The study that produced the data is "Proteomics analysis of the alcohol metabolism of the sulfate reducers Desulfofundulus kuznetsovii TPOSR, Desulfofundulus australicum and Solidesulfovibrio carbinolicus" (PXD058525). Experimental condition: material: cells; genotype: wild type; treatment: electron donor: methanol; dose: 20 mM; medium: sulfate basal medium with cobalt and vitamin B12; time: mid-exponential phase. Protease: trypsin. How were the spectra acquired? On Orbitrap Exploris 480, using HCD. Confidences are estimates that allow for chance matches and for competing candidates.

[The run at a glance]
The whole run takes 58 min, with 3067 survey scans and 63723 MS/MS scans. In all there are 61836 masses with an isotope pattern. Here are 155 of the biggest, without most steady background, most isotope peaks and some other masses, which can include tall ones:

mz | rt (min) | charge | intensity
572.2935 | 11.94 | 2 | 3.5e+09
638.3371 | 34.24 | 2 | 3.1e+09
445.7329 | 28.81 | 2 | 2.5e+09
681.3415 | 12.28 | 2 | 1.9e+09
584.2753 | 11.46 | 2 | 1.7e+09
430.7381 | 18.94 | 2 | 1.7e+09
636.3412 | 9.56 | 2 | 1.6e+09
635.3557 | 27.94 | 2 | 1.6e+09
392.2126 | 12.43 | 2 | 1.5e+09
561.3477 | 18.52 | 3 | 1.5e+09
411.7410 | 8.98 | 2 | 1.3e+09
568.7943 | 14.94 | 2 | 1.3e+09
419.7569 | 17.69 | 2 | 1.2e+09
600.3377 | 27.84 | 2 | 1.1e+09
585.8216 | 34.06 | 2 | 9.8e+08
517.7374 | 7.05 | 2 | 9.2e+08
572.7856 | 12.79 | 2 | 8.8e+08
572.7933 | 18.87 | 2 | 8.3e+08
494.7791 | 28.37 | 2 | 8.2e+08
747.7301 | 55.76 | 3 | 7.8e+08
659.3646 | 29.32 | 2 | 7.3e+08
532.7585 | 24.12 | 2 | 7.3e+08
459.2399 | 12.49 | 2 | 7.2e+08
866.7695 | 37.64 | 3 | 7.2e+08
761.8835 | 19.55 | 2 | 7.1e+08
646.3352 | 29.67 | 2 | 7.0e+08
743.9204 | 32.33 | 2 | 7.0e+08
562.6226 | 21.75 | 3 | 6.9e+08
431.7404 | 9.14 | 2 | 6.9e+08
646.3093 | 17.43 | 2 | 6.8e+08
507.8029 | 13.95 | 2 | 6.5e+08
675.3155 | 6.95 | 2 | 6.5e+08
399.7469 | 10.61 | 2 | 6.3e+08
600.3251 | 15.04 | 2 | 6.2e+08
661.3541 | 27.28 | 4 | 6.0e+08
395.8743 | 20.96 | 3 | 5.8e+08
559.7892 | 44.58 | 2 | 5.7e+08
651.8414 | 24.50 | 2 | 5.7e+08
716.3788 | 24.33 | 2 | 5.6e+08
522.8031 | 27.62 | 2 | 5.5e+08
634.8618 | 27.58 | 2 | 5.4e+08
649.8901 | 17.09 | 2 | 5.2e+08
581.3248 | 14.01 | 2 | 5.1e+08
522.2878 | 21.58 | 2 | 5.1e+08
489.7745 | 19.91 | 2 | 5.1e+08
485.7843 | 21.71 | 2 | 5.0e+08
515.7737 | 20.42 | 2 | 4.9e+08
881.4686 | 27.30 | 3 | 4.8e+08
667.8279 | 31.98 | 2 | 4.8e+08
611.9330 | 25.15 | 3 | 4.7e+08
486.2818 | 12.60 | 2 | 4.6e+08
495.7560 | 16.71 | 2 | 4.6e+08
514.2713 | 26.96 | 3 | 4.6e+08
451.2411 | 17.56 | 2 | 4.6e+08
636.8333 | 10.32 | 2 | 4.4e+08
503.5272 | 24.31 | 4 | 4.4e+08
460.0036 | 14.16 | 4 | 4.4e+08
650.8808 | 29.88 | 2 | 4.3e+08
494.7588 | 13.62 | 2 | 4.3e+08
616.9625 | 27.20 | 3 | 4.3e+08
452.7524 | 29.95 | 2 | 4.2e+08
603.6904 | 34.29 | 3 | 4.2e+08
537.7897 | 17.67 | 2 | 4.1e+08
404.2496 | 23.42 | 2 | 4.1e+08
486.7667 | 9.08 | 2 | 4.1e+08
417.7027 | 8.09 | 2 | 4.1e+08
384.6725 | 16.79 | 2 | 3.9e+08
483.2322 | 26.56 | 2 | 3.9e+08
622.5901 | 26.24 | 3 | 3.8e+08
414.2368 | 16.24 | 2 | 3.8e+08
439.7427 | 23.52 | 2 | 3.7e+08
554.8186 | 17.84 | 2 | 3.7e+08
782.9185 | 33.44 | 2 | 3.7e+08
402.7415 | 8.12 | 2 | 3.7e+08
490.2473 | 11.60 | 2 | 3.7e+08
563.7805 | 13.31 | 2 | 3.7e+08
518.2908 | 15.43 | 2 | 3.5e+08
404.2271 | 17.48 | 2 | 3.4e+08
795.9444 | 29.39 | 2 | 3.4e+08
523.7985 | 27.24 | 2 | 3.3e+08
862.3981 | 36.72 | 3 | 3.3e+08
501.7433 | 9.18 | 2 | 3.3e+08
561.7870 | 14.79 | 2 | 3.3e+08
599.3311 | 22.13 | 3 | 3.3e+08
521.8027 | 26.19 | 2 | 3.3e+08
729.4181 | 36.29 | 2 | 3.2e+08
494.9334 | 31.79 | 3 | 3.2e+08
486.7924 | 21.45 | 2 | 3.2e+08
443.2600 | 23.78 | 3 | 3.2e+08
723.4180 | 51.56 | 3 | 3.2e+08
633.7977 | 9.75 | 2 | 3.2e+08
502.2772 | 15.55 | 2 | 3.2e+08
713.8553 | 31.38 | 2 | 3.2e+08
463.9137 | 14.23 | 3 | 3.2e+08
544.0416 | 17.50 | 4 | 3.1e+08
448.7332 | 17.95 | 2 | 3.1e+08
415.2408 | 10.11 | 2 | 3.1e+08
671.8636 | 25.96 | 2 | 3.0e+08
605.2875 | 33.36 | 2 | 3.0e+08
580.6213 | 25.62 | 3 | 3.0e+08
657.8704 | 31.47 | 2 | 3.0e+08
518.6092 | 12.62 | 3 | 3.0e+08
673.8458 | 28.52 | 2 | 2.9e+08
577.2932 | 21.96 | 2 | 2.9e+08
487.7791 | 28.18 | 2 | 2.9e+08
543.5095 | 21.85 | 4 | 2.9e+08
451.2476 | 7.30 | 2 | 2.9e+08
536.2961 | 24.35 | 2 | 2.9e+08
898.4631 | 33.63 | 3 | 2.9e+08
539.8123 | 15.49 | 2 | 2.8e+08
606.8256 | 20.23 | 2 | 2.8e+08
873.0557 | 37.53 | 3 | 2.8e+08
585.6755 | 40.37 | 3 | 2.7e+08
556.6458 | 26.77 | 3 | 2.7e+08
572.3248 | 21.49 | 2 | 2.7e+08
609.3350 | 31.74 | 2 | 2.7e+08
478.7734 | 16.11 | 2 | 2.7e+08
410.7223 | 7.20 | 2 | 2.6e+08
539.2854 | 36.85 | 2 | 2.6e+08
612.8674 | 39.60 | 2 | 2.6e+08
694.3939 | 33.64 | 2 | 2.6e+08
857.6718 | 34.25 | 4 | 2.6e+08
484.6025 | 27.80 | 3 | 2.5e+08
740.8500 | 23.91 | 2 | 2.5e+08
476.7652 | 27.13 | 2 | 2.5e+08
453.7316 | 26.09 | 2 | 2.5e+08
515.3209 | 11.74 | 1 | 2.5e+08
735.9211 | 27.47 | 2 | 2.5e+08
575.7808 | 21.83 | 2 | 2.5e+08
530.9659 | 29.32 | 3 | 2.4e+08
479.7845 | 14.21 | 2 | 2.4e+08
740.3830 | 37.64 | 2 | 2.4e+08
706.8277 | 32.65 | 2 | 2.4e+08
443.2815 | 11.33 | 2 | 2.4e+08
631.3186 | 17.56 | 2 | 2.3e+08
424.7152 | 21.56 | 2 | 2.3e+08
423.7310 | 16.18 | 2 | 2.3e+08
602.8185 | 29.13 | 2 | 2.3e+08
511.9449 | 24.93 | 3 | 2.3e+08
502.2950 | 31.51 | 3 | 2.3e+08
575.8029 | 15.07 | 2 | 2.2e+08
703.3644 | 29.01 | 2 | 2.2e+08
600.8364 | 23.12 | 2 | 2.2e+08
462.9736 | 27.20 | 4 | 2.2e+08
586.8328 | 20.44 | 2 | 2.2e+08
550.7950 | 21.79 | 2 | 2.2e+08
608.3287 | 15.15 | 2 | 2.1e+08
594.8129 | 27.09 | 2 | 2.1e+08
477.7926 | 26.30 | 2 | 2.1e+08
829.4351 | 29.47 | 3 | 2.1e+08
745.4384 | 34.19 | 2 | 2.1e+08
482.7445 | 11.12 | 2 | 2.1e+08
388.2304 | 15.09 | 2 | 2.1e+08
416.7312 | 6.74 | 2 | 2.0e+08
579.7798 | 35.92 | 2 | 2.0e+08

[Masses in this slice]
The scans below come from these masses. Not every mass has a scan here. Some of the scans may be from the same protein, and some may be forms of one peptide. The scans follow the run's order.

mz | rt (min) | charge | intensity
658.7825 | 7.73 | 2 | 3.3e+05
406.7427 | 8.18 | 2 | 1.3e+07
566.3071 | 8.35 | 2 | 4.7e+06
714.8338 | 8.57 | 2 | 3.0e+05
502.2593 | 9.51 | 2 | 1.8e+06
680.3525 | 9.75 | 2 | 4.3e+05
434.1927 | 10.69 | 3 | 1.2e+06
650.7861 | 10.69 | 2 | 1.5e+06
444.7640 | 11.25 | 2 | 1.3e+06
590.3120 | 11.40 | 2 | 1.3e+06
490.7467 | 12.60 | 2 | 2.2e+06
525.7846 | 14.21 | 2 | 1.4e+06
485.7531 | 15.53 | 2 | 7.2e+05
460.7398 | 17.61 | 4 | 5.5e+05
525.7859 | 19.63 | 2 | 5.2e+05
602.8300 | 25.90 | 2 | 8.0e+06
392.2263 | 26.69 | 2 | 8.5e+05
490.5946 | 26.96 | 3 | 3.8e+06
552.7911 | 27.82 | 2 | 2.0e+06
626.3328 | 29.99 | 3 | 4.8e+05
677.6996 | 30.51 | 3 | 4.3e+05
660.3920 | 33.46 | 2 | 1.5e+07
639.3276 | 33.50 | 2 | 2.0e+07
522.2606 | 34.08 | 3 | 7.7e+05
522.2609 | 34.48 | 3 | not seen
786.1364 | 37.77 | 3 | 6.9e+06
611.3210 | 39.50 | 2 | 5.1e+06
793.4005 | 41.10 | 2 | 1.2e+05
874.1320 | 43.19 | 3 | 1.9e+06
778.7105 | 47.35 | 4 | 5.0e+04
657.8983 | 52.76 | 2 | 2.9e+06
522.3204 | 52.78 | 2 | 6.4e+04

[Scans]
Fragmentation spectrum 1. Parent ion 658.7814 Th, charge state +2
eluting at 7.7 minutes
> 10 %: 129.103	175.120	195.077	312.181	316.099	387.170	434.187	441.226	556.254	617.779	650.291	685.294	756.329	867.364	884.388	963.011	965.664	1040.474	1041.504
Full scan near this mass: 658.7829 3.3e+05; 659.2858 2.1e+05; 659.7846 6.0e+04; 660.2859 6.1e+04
Sequences that fit: {"EM[Oxidation]GVQAEDEHR": "99%"}
Source protein: UDP-N-acetylmuramoyl-tripeptide--D-alanyl-D-alanine ligase (murF, A0A4V0YQL1, Solidesulfovibrio carbinolicus)
Fragment ions: 884.39 is y7 | 756.33 is y6 | 316.10 is b3-18 | 1040.47 is y9 | 867.36 is y7-17 | 175.12 is y1 | 312.18 is y2 | 434.19 is y7-17^2 | 556.25 is y4 | 441.23 is y3 | 685.29 is y5

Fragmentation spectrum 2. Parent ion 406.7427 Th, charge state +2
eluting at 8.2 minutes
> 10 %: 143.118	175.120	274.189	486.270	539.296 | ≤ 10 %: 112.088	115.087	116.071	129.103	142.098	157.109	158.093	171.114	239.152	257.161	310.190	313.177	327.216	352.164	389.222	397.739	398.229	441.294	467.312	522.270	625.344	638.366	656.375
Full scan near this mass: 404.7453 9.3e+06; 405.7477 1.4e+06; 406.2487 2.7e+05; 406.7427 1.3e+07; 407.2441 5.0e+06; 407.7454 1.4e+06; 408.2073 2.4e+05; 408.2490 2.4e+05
Sequences that fit: {"AVRPDVR": "99%"}
Source protein: UDP-N-acetylmuramoyl-tripeptide--D-alanyl-D-alanine ligase (murF, A0A4V0YQL1, Solidesulfovibrio carbinolicus)
Fragment ions: 539.30 is b5 | 274.19 is y2 | 143.12 is a2 | 175.12 is y1 | 486.27 is y4 | 327.22 is b3 | 625.34 is y5-17 | 171.11 is b2 | 638.37 is b6 | 158.09 is y1-17 | 257.16 is y2-17 | 112.09 is immonium R-17 | 310.19 is b3-17 | 398.23 is precursor-17^2 | 522.27 is b5-17 | 397.74 is precursor-18^2 | 157.11 is y1-18 | 313.18 is y5-17^2

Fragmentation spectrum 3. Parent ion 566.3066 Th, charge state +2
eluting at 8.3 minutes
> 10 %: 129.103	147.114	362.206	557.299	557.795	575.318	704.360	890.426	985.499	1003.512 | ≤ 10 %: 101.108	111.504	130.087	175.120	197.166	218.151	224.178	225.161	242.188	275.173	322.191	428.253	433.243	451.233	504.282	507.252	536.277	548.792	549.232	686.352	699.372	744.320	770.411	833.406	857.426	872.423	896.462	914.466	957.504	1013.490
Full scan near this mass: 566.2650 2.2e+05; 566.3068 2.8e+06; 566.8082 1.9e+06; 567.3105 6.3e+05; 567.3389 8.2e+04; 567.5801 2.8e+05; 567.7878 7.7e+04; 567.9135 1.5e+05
Sequences that fit: {"KLGEEAAASGAK": "99%"}
Source protein: UDP-N-acetylmuramoyl-tripeptide--D-alanyl-D-alanine ligase (murF, A0A4V0YQL1, Solidesulfovibrio carbinolicus)
Fragment ions: 129.10 is y1-18 | 890.43 is y10 | 1003.51 is y11 | 557.80 is precursor-17^2 | 704.36 is y8 | 362.21 is y4 | 147.11 is y1 | 575.32 is y7 | 985.50 is b11 | 557.30 is b5 | 101.11 is a1 | 433.24 is y5 | 504.28 is y6 | 242.19 is b2 | 914.47 is b10 | 833.41 is y9 | 130.09 is y1-17 | 275.17 is y3 | 224.18 is b2-18 | 770.41 is b8 | 225.16 is b2-17 | 872.42 is y10-18 | 218.15 is y2 | 699.37 is b7 | 686.35 is y8-18 | 428.25 is b4 | 957.50 is a11

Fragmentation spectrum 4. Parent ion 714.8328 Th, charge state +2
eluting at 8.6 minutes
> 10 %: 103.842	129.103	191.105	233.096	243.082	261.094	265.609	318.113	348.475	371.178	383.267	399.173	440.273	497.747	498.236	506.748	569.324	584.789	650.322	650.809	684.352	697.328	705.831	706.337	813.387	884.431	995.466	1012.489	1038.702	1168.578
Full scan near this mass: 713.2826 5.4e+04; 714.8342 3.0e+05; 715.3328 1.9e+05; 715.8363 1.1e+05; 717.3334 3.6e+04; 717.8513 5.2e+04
Sequences that fit: {"EMGVQAEDEHRK": "99%"}
Source protein: UDP-N-acetylmuramoyl-tripeptide--D-alanyl-D-alanine ligase (murF, A0A4V0YQL1, Solidesulfovibrio carbinolicus)
Fragment ions: 706.34 is precursor-18^2 iso1 | 884.43 is y7 | 705.83 is precursor-18^2 | 1012.49 is y8 | 584.79 is y10^2 | 813.39 is y6 | 1168.58 is y10 | 233.10 is a2 | 498.24 is y8-17^2 | 569.32 is y4 | 497.75 is y8-18^2 | 995.47 is y8-17 | 399.17 is b4-18 | 506.75 is y8^2 | 318.11 is b3 | 129.10 is y1-18 | 243.08 is b2-18 | 440.27 is y3 | 684.35 is y5 | 650.32 is y11^2 | 261.09 is b2

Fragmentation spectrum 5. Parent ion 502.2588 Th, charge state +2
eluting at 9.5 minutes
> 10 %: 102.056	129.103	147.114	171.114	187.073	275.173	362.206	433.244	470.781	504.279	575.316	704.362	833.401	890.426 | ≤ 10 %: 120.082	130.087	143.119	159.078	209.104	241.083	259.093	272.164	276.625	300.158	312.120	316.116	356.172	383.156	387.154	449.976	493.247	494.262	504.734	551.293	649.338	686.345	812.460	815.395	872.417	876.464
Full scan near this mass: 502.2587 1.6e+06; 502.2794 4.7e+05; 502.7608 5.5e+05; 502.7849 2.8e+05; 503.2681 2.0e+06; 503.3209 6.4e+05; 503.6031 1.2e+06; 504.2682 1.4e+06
Against scan 3, this peptide measures about 128.10 Da lighter. The peaks in common include scan 3's y3, y4, y5, y6, y7, y8, y9 and y10. Shifted by that mass: scan 3's b4 to 300.16 (b3 here).
Sequences that fit: {"LGEEAAASGAK": "99%"}
Source protein: UDP-N-acetylmuramoyl-tripeptide--D-alanyl-D-alanine ligase (murF, A0A4V0YQL1, Solidesulfovibrio carbinolicus)
Fragment ions: 890.43 is y10 | 575.32 is y7 | 704.36 is y8 | 504.28 is y6 | 171.11 is b2 | 833.40 is y9 | 362.21 is y4 | 433.24 is y5 | 129.10 is y1-18 | 102.06 is immonium E | 187.07 is int(GE) | 275.17 is y3 | 147.11 is y1 | 143.12 is a2 | 300.16 is b3 | 872.42 is y10-18 | 316.12 is int(GEE) | 686.35 is y8-18 | 815.40 is y9-18 | 159.08 is int(AS) | 387.15 is int(GEEA) | 259.09 is int(EE) | 130.09 is y1-17 | 272.16 is a3 | 241.08 is int(EE-18)

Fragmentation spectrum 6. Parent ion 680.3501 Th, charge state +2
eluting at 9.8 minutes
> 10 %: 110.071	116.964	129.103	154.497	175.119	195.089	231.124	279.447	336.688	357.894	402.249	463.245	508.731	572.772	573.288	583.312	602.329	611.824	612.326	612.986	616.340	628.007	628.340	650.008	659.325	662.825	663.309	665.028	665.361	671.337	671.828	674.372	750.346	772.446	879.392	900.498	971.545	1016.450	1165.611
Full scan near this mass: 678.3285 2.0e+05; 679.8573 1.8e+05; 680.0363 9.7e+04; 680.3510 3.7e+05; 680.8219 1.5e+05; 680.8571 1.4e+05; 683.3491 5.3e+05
Sequences that fit: {"HGGHAQAVGEGLAR": "99%"}
Source protein: UDP-N-acetylmuramoyl-tripeptide--D-alanyl-D-alanine ligase (murF, A0A4V0YQL1, Solidesulfovibrio carbinolicus)
Fragment ions: 671.34 is precursor-18^2 | 900.50 is y9 | 175.12 is y1 | 971.55 is y10 | 195.09 is b2 | 583.31 is y12^2 | 612.33 is y13^2 iso1 | 611.82 is y13^2 | 110.07 is immonium H | 1165.61 is y12 | 602.33 is y6 | 772.45 is y8

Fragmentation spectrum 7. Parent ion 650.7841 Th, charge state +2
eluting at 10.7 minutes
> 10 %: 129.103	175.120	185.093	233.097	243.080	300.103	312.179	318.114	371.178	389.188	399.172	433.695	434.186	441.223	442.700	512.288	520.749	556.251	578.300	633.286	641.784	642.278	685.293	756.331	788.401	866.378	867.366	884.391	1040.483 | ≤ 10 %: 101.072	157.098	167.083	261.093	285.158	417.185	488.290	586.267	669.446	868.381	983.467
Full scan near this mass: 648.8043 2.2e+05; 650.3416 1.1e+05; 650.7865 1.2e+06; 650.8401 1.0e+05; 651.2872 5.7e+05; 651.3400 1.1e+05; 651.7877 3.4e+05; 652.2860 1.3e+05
Compared with scan 1, this peptide measures about 15.99 Da lighter. The peaks in common include that scan's y1, y2, y3, y4, y5, y6, y7 and y9.
Sequences that fit: {"EMGVQAEDEHR": "99%"}
Source protein: UDP-N-acetylmuramoyl-tripeptide--D-alanyl-D-alanine ligase (murF, A0A4V0YQL1, Solidesulfovibrio carbinolicus)
Fragment ions: 756.33 is y6 | 884.39 is y7 | 1040.48 is y9 | 867.37 is y7-17 | 129.10 is int(GV-28) | 685.29 is y5 | 233.10 is a2 | 434.19 is y7-17^2 | 441.22 is y3 | 318.11 is b3 | 866.38 is y7-18 | 556.25 is y4 | 312.18 is y2 | 243.08 is b2-18 | 175.12 is y1 | 399.17 is b4-18 | 641.78 is precursor-18^2 | 433.70 is y7-18^2 | 642.28 is precursor-17^2 | 520.75 is y9^2 | 300.10 is b3-18 | 442.70 is y7^2 | 389.19 is a4 | 101.07 is immonium Q | 261.09 is b2 | 285.16 is int(GVQ) | 983.47 is y8 | 586.27 is y10^2 | 157.10 is int(GV) | 417.19 is b4

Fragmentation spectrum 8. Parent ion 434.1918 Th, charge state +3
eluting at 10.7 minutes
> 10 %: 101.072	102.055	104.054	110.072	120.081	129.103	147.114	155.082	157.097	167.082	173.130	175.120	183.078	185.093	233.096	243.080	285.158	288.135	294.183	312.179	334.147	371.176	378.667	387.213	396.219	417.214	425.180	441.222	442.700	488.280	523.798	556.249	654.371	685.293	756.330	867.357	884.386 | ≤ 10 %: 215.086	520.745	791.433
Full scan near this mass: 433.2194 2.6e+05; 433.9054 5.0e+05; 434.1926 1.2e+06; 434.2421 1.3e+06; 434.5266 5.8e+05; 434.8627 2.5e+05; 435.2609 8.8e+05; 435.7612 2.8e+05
Same neutral mass as scan 7, at another charge and at about the same time. The peaks in common include that scan's y2, y3, y4, y5, y6, y7, y7^2 and y9^2.
Sequences that fit: {"EMGVQAEDEHR": "99%"}
Source protein: UDP-N-acetylmuramoyl-tripeptide--D-alanyl-D-alanine ligase (murF, A0A4V0YQL1, Solidesulfovibrio carbinolicus)
Fragment ions: 129.10 is int(GV-28) | 756.33 is y6 | 556.25 is y4 | 685.29 is y5 | 175.12 is y1 | 101.07 is immonium Q | 441.22 is y3 | 312.18 is y2 | 102.06 is a1 | 378.67 is y6^2 | 867.36 is y7-17 | 110.07 is immonium H | 233.10 is a2 | 243.08 is b2-18 | 884.39 is y7 | 442.70 is y7^2 | 157.10 is int(GV) | 285.16 is int(GVQ) | 334.15 is y5-18^2 | 104.05 is immonium M | 520.75 is y9^2

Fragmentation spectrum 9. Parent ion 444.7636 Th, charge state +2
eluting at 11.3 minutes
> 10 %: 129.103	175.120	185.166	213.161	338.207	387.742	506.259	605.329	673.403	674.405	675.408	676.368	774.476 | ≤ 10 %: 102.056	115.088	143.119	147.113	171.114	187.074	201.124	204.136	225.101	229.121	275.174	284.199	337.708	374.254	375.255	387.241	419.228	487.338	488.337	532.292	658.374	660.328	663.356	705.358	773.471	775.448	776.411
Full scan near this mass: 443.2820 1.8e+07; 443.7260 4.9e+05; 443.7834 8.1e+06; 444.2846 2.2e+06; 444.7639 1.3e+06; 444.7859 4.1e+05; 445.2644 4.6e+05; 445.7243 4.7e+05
Sequences that fit: {"LVAVSGSAGK": "99%"}
Source protein: UDP-N-acetylmuramoyl-tripeptide--D-alanyl-D-alanine ligase (murF, A0A4V0YQL1, Solidesulfovibrio carbinolicus)
Fragment ions: 185.17 is a2 | 676.37 is y8 | 213.16 is b2 | 506.26 is y6 | 129.10 is y1-18 | 605.33 is y7 | 143.12 is int(VA-28) | 284.20 is b3 | 419.23 is y5 | 171.11 is int(VA) | 275.17 is y3 | 204.14 is y2 | 147.11 is y1

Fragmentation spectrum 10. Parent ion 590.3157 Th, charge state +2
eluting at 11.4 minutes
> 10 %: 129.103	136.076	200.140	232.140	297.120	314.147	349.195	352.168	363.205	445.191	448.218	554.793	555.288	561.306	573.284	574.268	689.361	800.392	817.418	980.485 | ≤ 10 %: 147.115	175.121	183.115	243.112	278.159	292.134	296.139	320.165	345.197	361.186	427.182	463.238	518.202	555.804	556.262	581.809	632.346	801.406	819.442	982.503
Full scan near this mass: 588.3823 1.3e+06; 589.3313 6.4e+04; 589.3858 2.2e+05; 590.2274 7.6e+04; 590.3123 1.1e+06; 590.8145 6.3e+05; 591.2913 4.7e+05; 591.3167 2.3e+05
Sequences that fit: {"AKYQGALSEGR": "99%"}
Source protein: UDP-N-acetylmuramoyl-tripeptide--D-alanyl-D-alanine ligase (murF, A0A4V0YQL1, Solidesulfovibrio carbinolicus)
Fragment ions: 980.49 is y9 | 689.36 is y7 | 817.42 is y8 | 200.14 is b2 | 554.79 is y10^2 | 363.21 is b3 | 448.22 is y4 | 561.31 is y5 | 136.08 is immonium Y | 800.39 is y8-17 | 232.14 is y2 | 632.35 is y6 | 345.20 is b3-18 | 819.44 is b8 | 183.12 is b2-17 | 361.19 is y3 | 175.12 is y1

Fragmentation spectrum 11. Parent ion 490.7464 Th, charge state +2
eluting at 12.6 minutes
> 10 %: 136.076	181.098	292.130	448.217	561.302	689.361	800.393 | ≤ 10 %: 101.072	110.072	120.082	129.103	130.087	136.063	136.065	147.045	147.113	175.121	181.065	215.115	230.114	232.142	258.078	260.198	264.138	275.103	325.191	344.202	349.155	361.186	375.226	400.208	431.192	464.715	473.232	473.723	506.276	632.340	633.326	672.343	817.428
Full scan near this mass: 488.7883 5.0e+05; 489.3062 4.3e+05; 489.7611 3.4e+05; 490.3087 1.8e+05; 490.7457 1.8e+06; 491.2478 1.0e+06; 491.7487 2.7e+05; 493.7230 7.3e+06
Against scan 10, the neutral mass is about 199.14 Da lighter. Shared peaks include scan 10's y1, y2, y3, y4, y5, y6, y7 and y8.
Sequences that fit: {"YQGALSEGR": "99%"}
Source protein: UDP-N-acetylmuramoyl-tripeptide--D-alanyl-D-alanine ligase (murF, A0A4V0YQL1, Solidesulfovibrio carbinolicus)
Fragment ions: 689.36 is y7 | 136.08 is immonium Y | 800.39 is y8-17 | 448.22 is y4 | 561.30 is y5 | 292.13 is b2 | 632.34 is y6 | 400.21 is y8-18^2 | 275.10 is b2-17 | 817.43 is y8 | 232.14 is y2 | 349.16 is b3 | 175.12 is y1 | 361.19 is y3 | 101.07 is immonium Q | 215.12 is y2-17 | 264.14 is a2 | 431.19 is y4-17

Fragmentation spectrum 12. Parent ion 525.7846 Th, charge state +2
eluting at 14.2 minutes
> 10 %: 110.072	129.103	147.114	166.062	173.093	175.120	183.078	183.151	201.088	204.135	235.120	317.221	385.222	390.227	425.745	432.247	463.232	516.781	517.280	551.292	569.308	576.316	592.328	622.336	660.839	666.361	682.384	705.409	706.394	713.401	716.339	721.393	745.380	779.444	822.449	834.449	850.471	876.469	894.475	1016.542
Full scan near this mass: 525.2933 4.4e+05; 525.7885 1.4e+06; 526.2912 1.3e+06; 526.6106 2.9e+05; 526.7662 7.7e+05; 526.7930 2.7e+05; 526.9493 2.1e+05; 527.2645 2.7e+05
Sequences that fit: {"EAAPLHDIGK": "99%"}
Source protein: Two-component system response regulator (C3Y92_16000, A0A4P6HR16, Solidesulfovibrio carbinolicus)
Fragment ions: 129.10 is y1-18 | 390.23 is y7^2 | 779.44 is y7 | 516.78 is precursor-18^2 | 569.31 is y5 | 201.09 is b2 | 110.07 is immonium H | 425.75 is y8^2 | 173.09 is a2 | 204.14 is y2 | 463.23 is int(PLHD) | 317.22 is y3 | 147.11 is y1 | 183.08 is b2-18 | 576.32 is int(PLHDI) | 716.34 is b7-18 | 551.29 is y5-18 | 432.25 is y4

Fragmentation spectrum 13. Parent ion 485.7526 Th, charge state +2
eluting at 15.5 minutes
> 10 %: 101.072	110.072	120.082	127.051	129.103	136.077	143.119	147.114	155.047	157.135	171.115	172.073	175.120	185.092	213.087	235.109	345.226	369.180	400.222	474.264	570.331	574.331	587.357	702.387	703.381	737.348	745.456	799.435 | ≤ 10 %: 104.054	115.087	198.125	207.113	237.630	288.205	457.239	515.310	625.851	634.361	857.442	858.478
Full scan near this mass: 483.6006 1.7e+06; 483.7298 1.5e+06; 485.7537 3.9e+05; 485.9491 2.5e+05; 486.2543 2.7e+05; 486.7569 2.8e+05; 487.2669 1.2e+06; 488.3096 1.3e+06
Sequences that fit: {"GNPDIEAVR": "99%"}
Source protein: UDP-N-acetylmuramoyl-tripeptide--D-alanyl-D-alanine ligase (murF, A0A4V0YQL1, Solidesulfovibrio carbinolicus)
Fragment ions: 400.22 is y7^2 | 799.44 is y7 | 474.26 is y4 | 702.39 is y6 | 587.36 is y5 | 143.12 is int(AV-28) | 175.12 is y1 | 213.09 is int(PD) | 171.12 is int(AV) | 172.07 is b2 | 345.23 is y3 | 185.09 is int(PD-28) | 570.33 is y5-17 | 155.05 is b2-17 | 457.24 is y8^2

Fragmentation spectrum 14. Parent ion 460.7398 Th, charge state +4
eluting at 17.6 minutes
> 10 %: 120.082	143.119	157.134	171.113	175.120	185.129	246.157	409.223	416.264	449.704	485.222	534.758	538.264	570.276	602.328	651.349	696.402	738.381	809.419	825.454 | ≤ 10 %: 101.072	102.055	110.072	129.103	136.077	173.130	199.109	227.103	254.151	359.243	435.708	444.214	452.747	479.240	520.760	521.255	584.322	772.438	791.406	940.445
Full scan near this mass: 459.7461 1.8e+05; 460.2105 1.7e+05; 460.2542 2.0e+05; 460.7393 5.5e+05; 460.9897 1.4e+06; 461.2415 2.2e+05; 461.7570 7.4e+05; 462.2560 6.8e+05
Against scan 6, the neutral mass is about 480.24 Da heavier. Recurring here: that scan's y1, y6 and y8.
Sequences that fit: {"AVFYHGGHAQAVGEGLAR": "99%"}
Source protein: UDP-N-acetylmuramoyl-tripeptide--D-alanyl-D-alanine ligase (murF, A0A4V0YQL1, Solidesulfovibrio carbinolicus)
Fragment ions: 143.12 is a2 | 416.26 is y4 | 602.33 is y6 | 534.76 is b10^2 | 246.16 is y2 | 175.12 is y1 | 570.28 is b11^2 | 120.08 is immonium F | 171.11 is b2 | 102.06 is immonium E | 110.07 is immonium H | 101.07 is immonium Q | 136.08 is immonium Y | 359.24 is y3 | 772.44 is y8 | 940.45 is b9 | 584.32 is y6-18

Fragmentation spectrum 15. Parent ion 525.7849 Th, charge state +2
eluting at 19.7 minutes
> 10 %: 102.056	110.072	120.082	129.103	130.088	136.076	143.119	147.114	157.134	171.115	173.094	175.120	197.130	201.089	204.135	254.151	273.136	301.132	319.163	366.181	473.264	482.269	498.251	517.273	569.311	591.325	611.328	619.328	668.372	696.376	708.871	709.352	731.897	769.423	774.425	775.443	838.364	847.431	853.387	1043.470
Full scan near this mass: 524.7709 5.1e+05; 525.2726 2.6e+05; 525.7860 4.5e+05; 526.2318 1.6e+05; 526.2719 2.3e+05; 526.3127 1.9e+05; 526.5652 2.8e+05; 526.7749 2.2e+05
The same precursor as scan 12, but 5 min later. The peaks in common include scan 12's b2, y1, y2 and y5.
Sequences that fit: {"EAAPLHDIGK": "95%"}
Source protein: Two-component system response regulator (C3Y92_16000, A0A4P6HR16, Solidesulfovibrio carbinolicus)
Fragment ions: 129.10 is y1-18 | 204.14 is y2 | 569.31 is y5 | 147.11 is y1 | 482.27 is b5 | 130.09 is y1-17 | 847.43 is b8 | 517.27 is precursor-17^2 | 102.06 is a1 | 619.33 is b6 | 173.09 is a2 | 110.07 is immonium H | 201.09 is b2 | 366.18 is int(LHD)

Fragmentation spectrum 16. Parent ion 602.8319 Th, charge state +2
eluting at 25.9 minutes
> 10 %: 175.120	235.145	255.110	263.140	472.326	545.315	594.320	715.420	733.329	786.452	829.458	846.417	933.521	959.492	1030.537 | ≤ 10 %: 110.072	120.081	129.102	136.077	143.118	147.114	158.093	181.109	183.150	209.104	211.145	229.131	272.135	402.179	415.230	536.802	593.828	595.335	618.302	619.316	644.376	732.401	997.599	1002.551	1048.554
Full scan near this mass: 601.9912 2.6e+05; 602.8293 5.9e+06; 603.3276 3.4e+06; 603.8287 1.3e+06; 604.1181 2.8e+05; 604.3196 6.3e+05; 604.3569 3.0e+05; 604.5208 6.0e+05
Sequences that fit: {"DRFAAGDLLAR": "99%"}
Source protein: Iron ABC transporter substrate-binding protein (C3Y92_01385, A0A4V0YQD9, Solidesulfovibrio carbinolicus)
Fragment ions: 545.32 is y10^2 | 733.33 is b7 | 472.33 is y4 | 175.12 is y1 | 933.52 is y9 | 594.32 is precursor-17^2 | 255.11 is b2-17 | 786.45 is y8 | 846.42 is b8 | 1030.54 is b10 | 715.42 is y7 | 959.49 is b9 | 644.38 is y6 | 593.83 is precursor-18^2 | 229.13 is y2-17 | 536.80 is y10-17^2 | 272.14 is b2 | 402.18 is b3-17 | 120.08 is immonium F | 618.30 is b6 | 158.09 is y1-17

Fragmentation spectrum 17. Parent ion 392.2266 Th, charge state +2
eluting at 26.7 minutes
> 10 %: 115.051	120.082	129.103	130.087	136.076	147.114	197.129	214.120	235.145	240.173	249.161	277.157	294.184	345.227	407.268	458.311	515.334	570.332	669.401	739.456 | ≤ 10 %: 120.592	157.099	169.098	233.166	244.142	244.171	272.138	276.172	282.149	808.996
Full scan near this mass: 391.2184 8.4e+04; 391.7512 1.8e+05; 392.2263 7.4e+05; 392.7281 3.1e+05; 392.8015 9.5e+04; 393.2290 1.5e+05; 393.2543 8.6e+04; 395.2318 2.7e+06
Sequences that fit: {"GGVYLFK": "99%"}
Source protein: UDP-N-acetylmuramoyl-tripeptide--D-alanyl-D-alanine ligase (murF, A0A4V0YQL1, Solidesulfovibrio carbinolicus)
Fragment ions: 570.33 is y4 | 294.18 is y2 | 129.10 is y1-18 | 407.27 is y3 | 147.11 is y1 | 136.08 is immonium Y | 277.16 is y2-17 | 120.08 is immonium F | 669.40 is y5 | 214.12 is b3 | 115.05 is b2 | 130.09 is y1-17 | 157.10 is int(GV) | 276.17 is y2-18

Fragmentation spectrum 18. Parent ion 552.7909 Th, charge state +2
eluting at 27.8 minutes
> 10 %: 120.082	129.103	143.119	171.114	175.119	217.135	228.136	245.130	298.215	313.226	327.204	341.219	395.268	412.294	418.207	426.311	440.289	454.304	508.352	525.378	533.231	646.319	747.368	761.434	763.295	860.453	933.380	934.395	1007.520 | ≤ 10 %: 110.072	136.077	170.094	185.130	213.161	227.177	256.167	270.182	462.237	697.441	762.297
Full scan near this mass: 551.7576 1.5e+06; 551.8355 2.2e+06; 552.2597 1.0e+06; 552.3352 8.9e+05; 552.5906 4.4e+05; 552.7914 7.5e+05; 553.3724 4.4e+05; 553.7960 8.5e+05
Sequences that fit: {"PFLTLDNER": "99%"}
Source protein: Nitroreductase (C3Y92_12535, A0A4P6HLE3, Solidesulfovibrio carbinolicus)
Fragment ions: 860.45 is y7 | 217.14 is a2 | 747.37 is y6 | 245.13 is b2 | 1007.52 is y8 | 646.32 is y5 | 418.21 is y3 | 120.08 is immonium F | 533.23 is y4 | 175.12 is y1

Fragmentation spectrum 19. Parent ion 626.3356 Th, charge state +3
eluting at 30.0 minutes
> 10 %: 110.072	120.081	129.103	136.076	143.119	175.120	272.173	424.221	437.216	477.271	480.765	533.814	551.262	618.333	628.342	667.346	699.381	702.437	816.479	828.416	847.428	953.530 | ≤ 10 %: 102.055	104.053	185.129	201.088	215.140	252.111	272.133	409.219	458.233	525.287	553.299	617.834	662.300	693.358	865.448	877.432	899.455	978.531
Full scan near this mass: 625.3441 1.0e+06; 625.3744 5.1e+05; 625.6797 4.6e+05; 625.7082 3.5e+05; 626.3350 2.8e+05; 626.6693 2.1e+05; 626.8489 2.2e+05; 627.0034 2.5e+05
Sequences that fit: {"LPQDVNPTLAEAGLADPR": "99%"}
Source protein: Iron ABC transporter substrate-binding protein (C3Y92_01385, A0A4V0YQD9, Solidesulfovibrio carbinolicus)
Fragment ions: 272.17 is y2 | 628.34 is y6 | 699.38 is y7 | 847.43 is b8-18 | 175.12 is y1 | 667.35 is b6 | 828.42 is y8 | 458.23 is y4 | 978.53 is b9 | 865.45 is b8 | 553.30 is b5 | 102.06 is immonium E | 899.46 is y9

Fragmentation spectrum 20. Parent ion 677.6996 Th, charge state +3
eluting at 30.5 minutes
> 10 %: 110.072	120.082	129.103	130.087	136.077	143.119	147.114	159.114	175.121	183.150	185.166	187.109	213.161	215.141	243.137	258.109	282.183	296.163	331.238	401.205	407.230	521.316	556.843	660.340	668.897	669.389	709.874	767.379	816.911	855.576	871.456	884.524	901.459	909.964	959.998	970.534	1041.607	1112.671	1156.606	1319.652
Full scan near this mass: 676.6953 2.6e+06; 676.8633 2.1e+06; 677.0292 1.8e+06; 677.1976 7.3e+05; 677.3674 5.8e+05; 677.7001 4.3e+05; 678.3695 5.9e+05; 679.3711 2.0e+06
Sequences that fit: {"IVSVVDVYDAVGNHRPYK": "99%"}
Source protein: Two-component system response regulator (C3Y92_16000, A0A4P6HR16, Solidesulfovibrio carbinolicus)
Fragment ions: 185.17 is a2 | 909.96 is y16^2 | 129.10 is y1-18 | 816.91 is y14^2 | 147.11 is y1 | 213.16 is b2 | 767.38 is y13^2 | 871.46 is y7 | 187.11 is int(VS) | 1319.65 is y11 | 136.08 is immonium Y | 709.87 is y12^2 | 901.46 is y16-17^2 | 401.21 is int(SVVD) | 660.34 is y11^2 | 110.07 is immonium H | 1156.61 is y10 | 282.18 is b3-18 | 159.11 is int(VS-28) | 970.53 is y8 | 407.23 is y3 | 130.09 is y1-17

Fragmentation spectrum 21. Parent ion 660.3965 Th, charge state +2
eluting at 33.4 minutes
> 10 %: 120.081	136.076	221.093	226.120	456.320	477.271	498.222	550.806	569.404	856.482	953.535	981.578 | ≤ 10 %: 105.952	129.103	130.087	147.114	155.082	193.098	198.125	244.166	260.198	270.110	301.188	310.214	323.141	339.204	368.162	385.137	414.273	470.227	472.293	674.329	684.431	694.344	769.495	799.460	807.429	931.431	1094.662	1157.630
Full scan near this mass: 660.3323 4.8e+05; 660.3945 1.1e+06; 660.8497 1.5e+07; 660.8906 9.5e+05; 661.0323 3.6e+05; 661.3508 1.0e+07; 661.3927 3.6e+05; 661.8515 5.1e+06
Sequences that fit: {"PQLPDLALPVTR": "90%"}
Source protein: Iron ABC transporter substrate-binding protein (C3Y92_01385, A0A4V0YQD9, Solidesulfovibrio carbinolicus)
Fragment ions: 981.58 is y9 | 226.12 is b2 | 339.20 is b3 | 1094.66 is y10 | 769.50 is y7 | 198.13 is a2 | 472.29 is y4
Probably co-isolated: YGFPGDDIPVIK/2 at m/z 660.85, with 147.11 is y1 | 221.09 is b2 | 260.20 is y2 | 368.16 is b3 | 456.32 is y4 | 569.40 is y5 | 684.43 is y6 | 799.46 is y7 | 856.48 is y8 | 953.54 is y9 | 1157.63 is y11

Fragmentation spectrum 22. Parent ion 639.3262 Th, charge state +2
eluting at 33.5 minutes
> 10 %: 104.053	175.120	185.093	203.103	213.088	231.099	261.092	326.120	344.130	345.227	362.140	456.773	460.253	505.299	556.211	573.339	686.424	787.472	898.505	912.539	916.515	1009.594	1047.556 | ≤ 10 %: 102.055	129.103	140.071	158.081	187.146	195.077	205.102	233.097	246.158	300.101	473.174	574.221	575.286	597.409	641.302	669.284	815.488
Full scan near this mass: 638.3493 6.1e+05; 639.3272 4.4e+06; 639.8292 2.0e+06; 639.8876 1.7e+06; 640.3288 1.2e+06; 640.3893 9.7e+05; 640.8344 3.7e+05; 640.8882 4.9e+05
Sequences that fit: {"ETMETLLDVAR": "99%"}
Source protein: Nitroreductase (C3Y92_12535, A0A4P6HLE3, Solidesulfovibrio carbinolicus)
Fragment ions: 787.47 is y7 | 916.52 is y8 | 573.34 is y5 | 686.42 is y6 | 1047.56 is y9 | 460.25 is y4 | 104.05 is immonium M | 213.09 is b2-18 | 344.13 is b3-18 | 345.23 is y3 | 231.10 is b2 | 261.09 is int(ME) | 898.51 is y8-18 | 175.12 is y1 | 203.10 is a2 | 362.14 is b3 | 233.10 is int(TM) | 246.16 is y2 | 574.22 is b5-18 | 102.06 is a1 | 473.17 is b4-18 | 205.10 is int(TM-28)

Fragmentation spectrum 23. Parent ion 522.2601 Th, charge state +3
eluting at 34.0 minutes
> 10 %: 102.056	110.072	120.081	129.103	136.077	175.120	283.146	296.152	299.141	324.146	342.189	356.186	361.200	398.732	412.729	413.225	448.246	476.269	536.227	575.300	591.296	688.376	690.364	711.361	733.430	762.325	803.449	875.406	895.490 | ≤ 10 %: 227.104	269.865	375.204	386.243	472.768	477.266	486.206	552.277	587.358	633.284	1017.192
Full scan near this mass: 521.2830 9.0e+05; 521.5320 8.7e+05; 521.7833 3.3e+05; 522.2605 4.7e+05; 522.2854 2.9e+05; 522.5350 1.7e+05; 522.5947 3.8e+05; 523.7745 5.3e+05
Sequences that fit: {"HWPDPEIVDGMLR": "99%"}
Source protein: Nitroreductase (C3Y92_12535, A0A4P6HLE3, Solidesulfovibrio carbinolicus)
Fragment ions: 591.30 is y5 | 762.33 is b6 | 690.36 is y6 | 476.27 is y4 | 324.15 is b2 | 536.23 is b4 | 803.45 is y7 | 110.07 is immonium H | 175.12 is y1 | 875.41 is b7 | 102.06 is immonium E | 296.15 is y5^2 | 227.10 is int(PE) | 633.28 is b5

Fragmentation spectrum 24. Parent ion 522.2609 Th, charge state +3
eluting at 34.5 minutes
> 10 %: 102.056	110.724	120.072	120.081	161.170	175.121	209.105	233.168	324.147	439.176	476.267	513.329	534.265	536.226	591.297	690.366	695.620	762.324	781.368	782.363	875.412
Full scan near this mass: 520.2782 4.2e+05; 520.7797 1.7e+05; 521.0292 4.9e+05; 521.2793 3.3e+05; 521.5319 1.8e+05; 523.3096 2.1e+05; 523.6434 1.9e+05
The same precursor as scan 23 and at about the same time. The peaks in common include scan 23's b2, b4, b6, b7, y1, y4, y5 and y6.
Sequences that fit: {"HWPDPEIVDGMLR": "99%"}
Source protein: Nitroreductase (C3Y92_12535, A0A4P6HLE3, Solidesulfovibrio carbinolicus)
Fragment ions: 591.30 is y5 | 476.27 is y4 | 762.32 is b6 | 690.37 is y6 | 324.15 is b2 | 536.23 is b4 | 175.12 is y1 | 875.41 is b7 | 102.06 is immonium E

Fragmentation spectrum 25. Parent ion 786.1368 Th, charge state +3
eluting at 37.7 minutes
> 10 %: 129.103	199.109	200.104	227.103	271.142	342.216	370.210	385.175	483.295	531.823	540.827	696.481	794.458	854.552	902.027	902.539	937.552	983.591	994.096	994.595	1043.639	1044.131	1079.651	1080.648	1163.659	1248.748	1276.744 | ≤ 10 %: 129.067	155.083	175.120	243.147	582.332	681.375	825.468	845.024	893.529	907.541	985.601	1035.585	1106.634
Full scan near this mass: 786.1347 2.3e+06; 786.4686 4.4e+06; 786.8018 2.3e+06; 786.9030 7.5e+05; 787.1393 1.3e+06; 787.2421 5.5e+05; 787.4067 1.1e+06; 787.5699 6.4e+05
Sequences that fit: {"GAAAVLADRPLAGLPEGTPVLLVR": "99%"}
Source protein: UDP-N-acetylmuramoyl-tripeptide--D-alanyl-D-alanine ligase (murF, A0A4V0YQL1, Solidesulfovibrio carbinolicus)
Fragment ions: 1080.65 is y10 | 994.60 is y19^2 iso1 | 540.83 is y10^2 | 1276.74 is b14 | 994.10 is y19^2 | 696.48 is y6 | 854.55 is y8 | 937.55 is y18^2 | 1163.66 is b13 | 271.14 is b4 | 200.10 is b3 | 1248.75 is a14 | 983.59 is y9 | 370.21 is b5 | 227.10 is int(PE) | 531.82 is y10-18^2 | 385.18 is int(PEGT) | 342.22 is a5 | 199.11 is int(TP) | 902.03 is y17^2 | 483.30 is b6 | 243.15 is a4 | 129.07 is b2 | 175.12 is y1 | 582.33 is b13^2 | 825.47 is b9 | 1106.63 is b12

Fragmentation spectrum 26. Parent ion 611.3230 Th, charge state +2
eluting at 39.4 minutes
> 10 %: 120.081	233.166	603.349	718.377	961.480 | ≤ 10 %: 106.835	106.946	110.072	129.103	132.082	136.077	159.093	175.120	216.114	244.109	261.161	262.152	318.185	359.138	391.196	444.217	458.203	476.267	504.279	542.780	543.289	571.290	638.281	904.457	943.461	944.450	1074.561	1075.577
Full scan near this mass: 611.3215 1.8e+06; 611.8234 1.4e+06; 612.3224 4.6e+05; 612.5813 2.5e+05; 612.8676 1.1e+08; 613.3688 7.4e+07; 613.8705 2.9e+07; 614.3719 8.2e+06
Sequences that fit: {"FIGWDVLESR": "99%"}
Source protein: Iron ABC transporter substrate-binding protein (C3Y92_01385, A0A4V0YQD9, Solidesulfovibrio carbinolicus)
Fragment ions: 961.48 is y8 | 233.17 is a2 | 120.08 is immonium F | 718.38 is y6 | 603.35 is y5 | 261.16 is b2 | 904.46 is y7 | 504.28 is y4 | 262.15 is y2 | 318.19 is b3 | 1074.56 is y9 | 159.09 is immonium W | 359.14 is int(GWD) | 391.20 is y3 | 175.12 is y1 | 216.11 is int(GW-28) | 244.11 is int(GW) | 943.46 is y8-18 | 944.45 is y8-17 | 444.22 is y7-17^2 | 458.20 is int(GWDV)

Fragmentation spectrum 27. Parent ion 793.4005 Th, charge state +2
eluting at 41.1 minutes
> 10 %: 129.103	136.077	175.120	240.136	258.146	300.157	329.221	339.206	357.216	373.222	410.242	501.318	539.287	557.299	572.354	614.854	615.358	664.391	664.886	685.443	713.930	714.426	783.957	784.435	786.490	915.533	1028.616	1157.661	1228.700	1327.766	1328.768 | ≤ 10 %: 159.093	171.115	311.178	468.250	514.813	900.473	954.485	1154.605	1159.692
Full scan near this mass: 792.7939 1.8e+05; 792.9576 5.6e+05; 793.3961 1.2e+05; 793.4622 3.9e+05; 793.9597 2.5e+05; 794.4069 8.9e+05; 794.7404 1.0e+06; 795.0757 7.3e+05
Sequences that fit: unknown

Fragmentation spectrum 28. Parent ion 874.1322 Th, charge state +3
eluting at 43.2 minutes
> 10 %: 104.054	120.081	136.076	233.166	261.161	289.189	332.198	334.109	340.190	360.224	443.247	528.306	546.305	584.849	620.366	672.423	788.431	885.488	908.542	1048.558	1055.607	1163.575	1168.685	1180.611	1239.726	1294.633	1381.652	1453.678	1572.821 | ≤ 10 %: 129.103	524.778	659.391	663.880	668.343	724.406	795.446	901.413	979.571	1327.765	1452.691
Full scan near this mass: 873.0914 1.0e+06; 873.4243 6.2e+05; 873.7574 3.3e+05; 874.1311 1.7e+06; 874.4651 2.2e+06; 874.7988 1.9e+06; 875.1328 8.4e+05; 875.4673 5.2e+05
Sequences that fit: {"LFAALRPGGTALASMDYPELWAAAK": "99%"}
Source protein: UDP-N-acetylmuramoyl-tripeptide--D-alanyl-D-alanine ligase (murF, A0A4V0YQL1, Solidesulfovibrio carbinolicus)
Fragment ions: 885.49 is y8 | 1055.61 is b11 | 1163.58 is y10 | 233.17 is a2 | 672.42 is b6 | 1048.56 is y9 | 261.16 is b2 | 528.31 is b11^2 | 120.08 is immonium F | 443.25 is y8^2 | 1168.69 is b12 | 1381.65 is y12 | 546.31 is y5 | 1239.73 is b13 | 620.37 is b13^2 | 360.22 is y4 | 332.20 is b3 | 136.08 is immonium Y | 1572.82 is b16 | 584.85 is b12^2 | 104.05 is immonium M | 1180.61 is y23^2 | 1294.63 is y11 | 334.11 is int(SMD) | 289.19 is y3 | 340.19 is int(PEL) | 788.43 is y7 | 524.78 is y9^2 | 1452.69 is y13 | 659.39 is y6 | 668.34 is int(PELWAA) | 663.88 is b14^2 | 129.10 is y1-18

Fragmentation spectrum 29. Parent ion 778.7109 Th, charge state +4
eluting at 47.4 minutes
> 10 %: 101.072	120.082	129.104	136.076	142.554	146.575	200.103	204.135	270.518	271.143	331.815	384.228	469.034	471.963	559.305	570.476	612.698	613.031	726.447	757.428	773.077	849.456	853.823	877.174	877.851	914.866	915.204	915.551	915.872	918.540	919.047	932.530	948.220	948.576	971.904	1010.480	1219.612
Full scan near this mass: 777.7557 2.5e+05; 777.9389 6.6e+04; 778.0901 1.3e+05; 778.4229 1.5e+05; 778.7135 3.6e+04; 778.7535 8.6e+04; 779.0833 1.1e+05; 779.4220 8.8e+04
Against scan 25, this peptide measures about 755.43 Da heavier. Recurring here: scan 25's b3 and b4. Moved by the same mass, divided by the ion's charge: scan 25's y10^2 to 918.54 (y18^2 here).
Sequences that fit: {"GAAAVLADRPLAGLPEGTPVLLVRDTVAALGK": "90%"}
Source protein: UDP-N-acetylmuramoyl-tripeptide--D-alanyl-D-alanine ligase (murF, A0A4V0YQL1, Solidesulfovibrio carbinolicus)
Fragment ions: 919.05 is y18^2 iso1 | 918.54 is y18^2 | 613.03 is y18^3 iso1 | 877.17 is y26^3 | 204.14 is y2 | 612.70 is y18^3 | 200.10 is b3 | 129.10 is y1-18 | 726.45 is y14^2 | 271.14 is b4 | 914.87 is y27^3 | 932.53 is b29^3 | 101.07 is a2

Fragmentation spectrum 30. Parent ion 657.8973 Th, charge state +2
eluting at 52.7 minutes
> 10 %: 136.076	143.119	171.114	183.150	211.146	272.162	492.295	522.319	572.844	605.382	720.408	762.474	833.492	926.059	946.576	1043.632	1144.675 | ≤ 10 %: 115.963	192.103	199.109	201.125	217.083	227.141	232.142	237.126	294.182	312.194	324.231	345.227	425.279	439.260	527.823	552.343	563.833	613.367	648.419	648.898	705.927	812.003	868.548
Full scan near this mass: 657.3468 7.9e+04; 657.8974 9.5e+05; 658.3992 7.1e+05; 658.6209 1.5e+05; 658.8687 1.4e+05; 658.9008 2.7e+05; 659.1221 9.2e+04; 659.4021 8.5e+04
Sequences that fit: {"AVTPLLDLFLGR": "99%"}
Source protein: Iron ABC transporter substrate-binding protein (C3Y92_01385, A0A4V0YQD9, Solidesulfovibrio carbinolicus)
Fragment ions: 1043.63 is y9 | 833.49 is y7 | 522.32 is y9^2 | 720.41 is y6 | 171.11 is b2 | 946.58 is y8 | 143.12 is a2 | 605.38 is y5 | 183.15 is int(PL-28) | 211.15 is int(PL) | 1144.68 is y10 | 272.16 is b3 | 572.84 is y10^2 | 492.30 is y4 | 563.83 is y10-18^2 | 439.26 is int(PLLD) | 312.19 is int(TPL) | 324.23 is int(PLL) | 199.11 is int(TP) | 345.23 is y3 | 232.14 is y2 | 552.34 is int(PLLDL) | 294.18 is int(TPL-18) | 425.28 is int(TPLL) | 613.37 is y11-18^2 | 201.13 is int(VT)

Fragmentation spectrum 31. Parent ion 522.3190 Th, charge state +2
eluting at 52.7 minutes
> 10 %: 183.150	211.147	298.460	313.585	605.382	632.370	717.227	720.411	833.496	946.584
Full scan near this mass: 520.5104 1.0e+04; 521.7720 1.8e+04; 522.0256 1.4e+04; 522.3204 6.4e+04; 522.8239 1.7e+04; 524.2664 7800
Compared with scan 30, the neutral mass is about 271.16 Da lighter. The two peak together, so the shorter may have broken off the longer in the ion source. The peaks in common include scan 30's y5, y6, y7 and y8.
Sequences that fit: {"PLLDLFLGR": "99%"}
Source protein: Iron ABC transporter substrate-binding protein (C3Y92_01385, A0A4V0YQD9, Solidesulfovibrio carbinolicus)
Fragment ions: 833.50 is y7 | 183.15 is a2 | 720.41 is y6 | 211.15 is b2 | 605.38 is y5 | 946.58 is y8

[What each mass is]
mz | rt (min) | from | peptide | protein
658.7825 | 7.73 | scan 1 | EM[Oxidation]GVQAEDEHR | murF
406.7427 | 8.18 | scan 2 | AVRPDVR | murF
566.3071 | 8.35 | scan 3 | KLGEEAAASGAK | murF
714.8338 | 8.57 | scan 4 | EMGVQAEDEHRK | murF
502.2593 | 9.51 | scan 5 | LGEEAAASGAK | murF
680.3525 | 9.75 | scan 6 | HGGHAQAVGEGLAR | murF
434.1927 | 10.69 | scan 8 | EMGVQAEDEHR | murF
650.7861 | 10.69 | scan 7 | EMGVQAEDEHR | murF
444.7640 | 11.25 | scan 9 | LVAVSGSAGK | murF
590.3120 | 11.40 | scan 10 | AKYQGALSEGR | murF
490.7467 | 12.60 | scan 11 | YQGALSEGR | murF
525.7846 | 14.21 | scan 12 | EAAPLHDIGK | Two-component system response regulator (A0A4P6HR16)
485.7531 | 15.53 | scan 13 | GNPDIEAVR | murF
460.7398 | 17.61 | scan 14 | AVFYHGGHAQAVGEGLAR | murF
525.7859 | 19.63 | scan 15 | EAAPLHDIGK | Two-component system response regulator (A0A4P6HR16)
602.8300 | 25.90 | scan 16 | DRFAAGDLLAR | Iron ABC transporter substrate-binding protein (A0A4V0YQD9)
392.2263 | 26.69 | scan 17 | GGVYLFK | murF
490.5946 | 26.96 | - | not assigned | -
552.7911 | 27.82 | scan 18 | PFLTLDNER | Nitroreductase (A0A4P6HLE3)
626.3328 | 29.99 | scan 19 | LPQDVNPTLAEAGLADPR | Iron ABC transporter substrate-binding protein (A0A4V0YQD9)
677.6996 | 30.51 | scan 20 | IVSVVDVYDAVGNHRPYK | Two-component system response regulator (A0A4P6HR16)
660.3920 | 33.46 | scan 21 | PQLPDLALPVTR | Iron ABC transporter substrate-binding protein (A0A4V0YQD9)
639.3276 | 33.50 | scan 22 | ETMETLLDVAR | Nitroreductase (A0A4P6HLE3)
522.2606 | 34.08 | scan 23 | HWPDPEIVDGMLR | Nitroreductase (A0A4P6HLE3)
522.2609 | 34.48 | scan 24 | HWPDPEIVDGMLR | Nitroreductase (A0A4P6HLE3)
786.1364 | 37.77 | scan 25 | GAAAVLADRPLAGLPEGTPVLLVR | murF
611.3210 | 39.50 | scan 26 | FIGWDVLESR | Iron ABC transporter substrate-binding protein (A0A4V0YQD9)
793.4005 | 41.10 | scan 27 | not assigned | -
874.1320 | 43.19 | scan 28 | LFAALRPGGTALASMDYPELWAAAK | murF
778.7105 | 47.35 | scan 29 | GAAAVLADRPLAGLPEGTPVLLVRDTVAALGK | murF
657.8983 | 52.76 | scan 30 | AVTPLLDLFLGR | Iron ABC transporter substrate-binding protein (A0A4V0YQD9)
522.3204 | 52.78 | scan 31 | PLLDLFLGR | Iron ABC transporter substrate-binding protein (A0A4V0YQD9)

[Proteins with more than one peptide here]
- Scans 1, 2, 3, 4, 5, 6, 7, 8, 9, 10, 11, 13, 14, 17, 25, 28 and 29: 15 peptides of UDP-N-acetylmuramoyl-tripeptide--D-alanyl-D-alanine ligase (murF, A0A4V0YQL1, Solidesulfovibrio carbinolicus). These scans cover residues 22-30, 63-94, 107-116, 210-241, 254-264, 369-409 and 436-442 of its 466 residues.
- Scans 12, 15 and 20: 2 peptides of Two-component system response regulator (C3Y92_16000, A0A4P6HR16, Solidesulfovibrio carbinolicus). These scans cover residues 210-219 and 316-333 of its 386 residues.
- Scans 16, 19, 21, 26, 30 and 31: 6 peptides of Iron ABC transporter substrate-binding protein (C3Y92_01385, A0A4V0YQD9, Solidesulfovibrio carbinolicus). These scans cover residues 2-13, 168-196, 334-345 and 375-384 of its 406 residues.
- Scans 18, 22, 23 and 24: 3 peptides of Nitroreductase (C3Y92_12535, A0A4P6HLE3, Solidesulfovibrio carbinolicus). These scans cover residues 2-10, 73-85 and 101-111 of its 260 residues.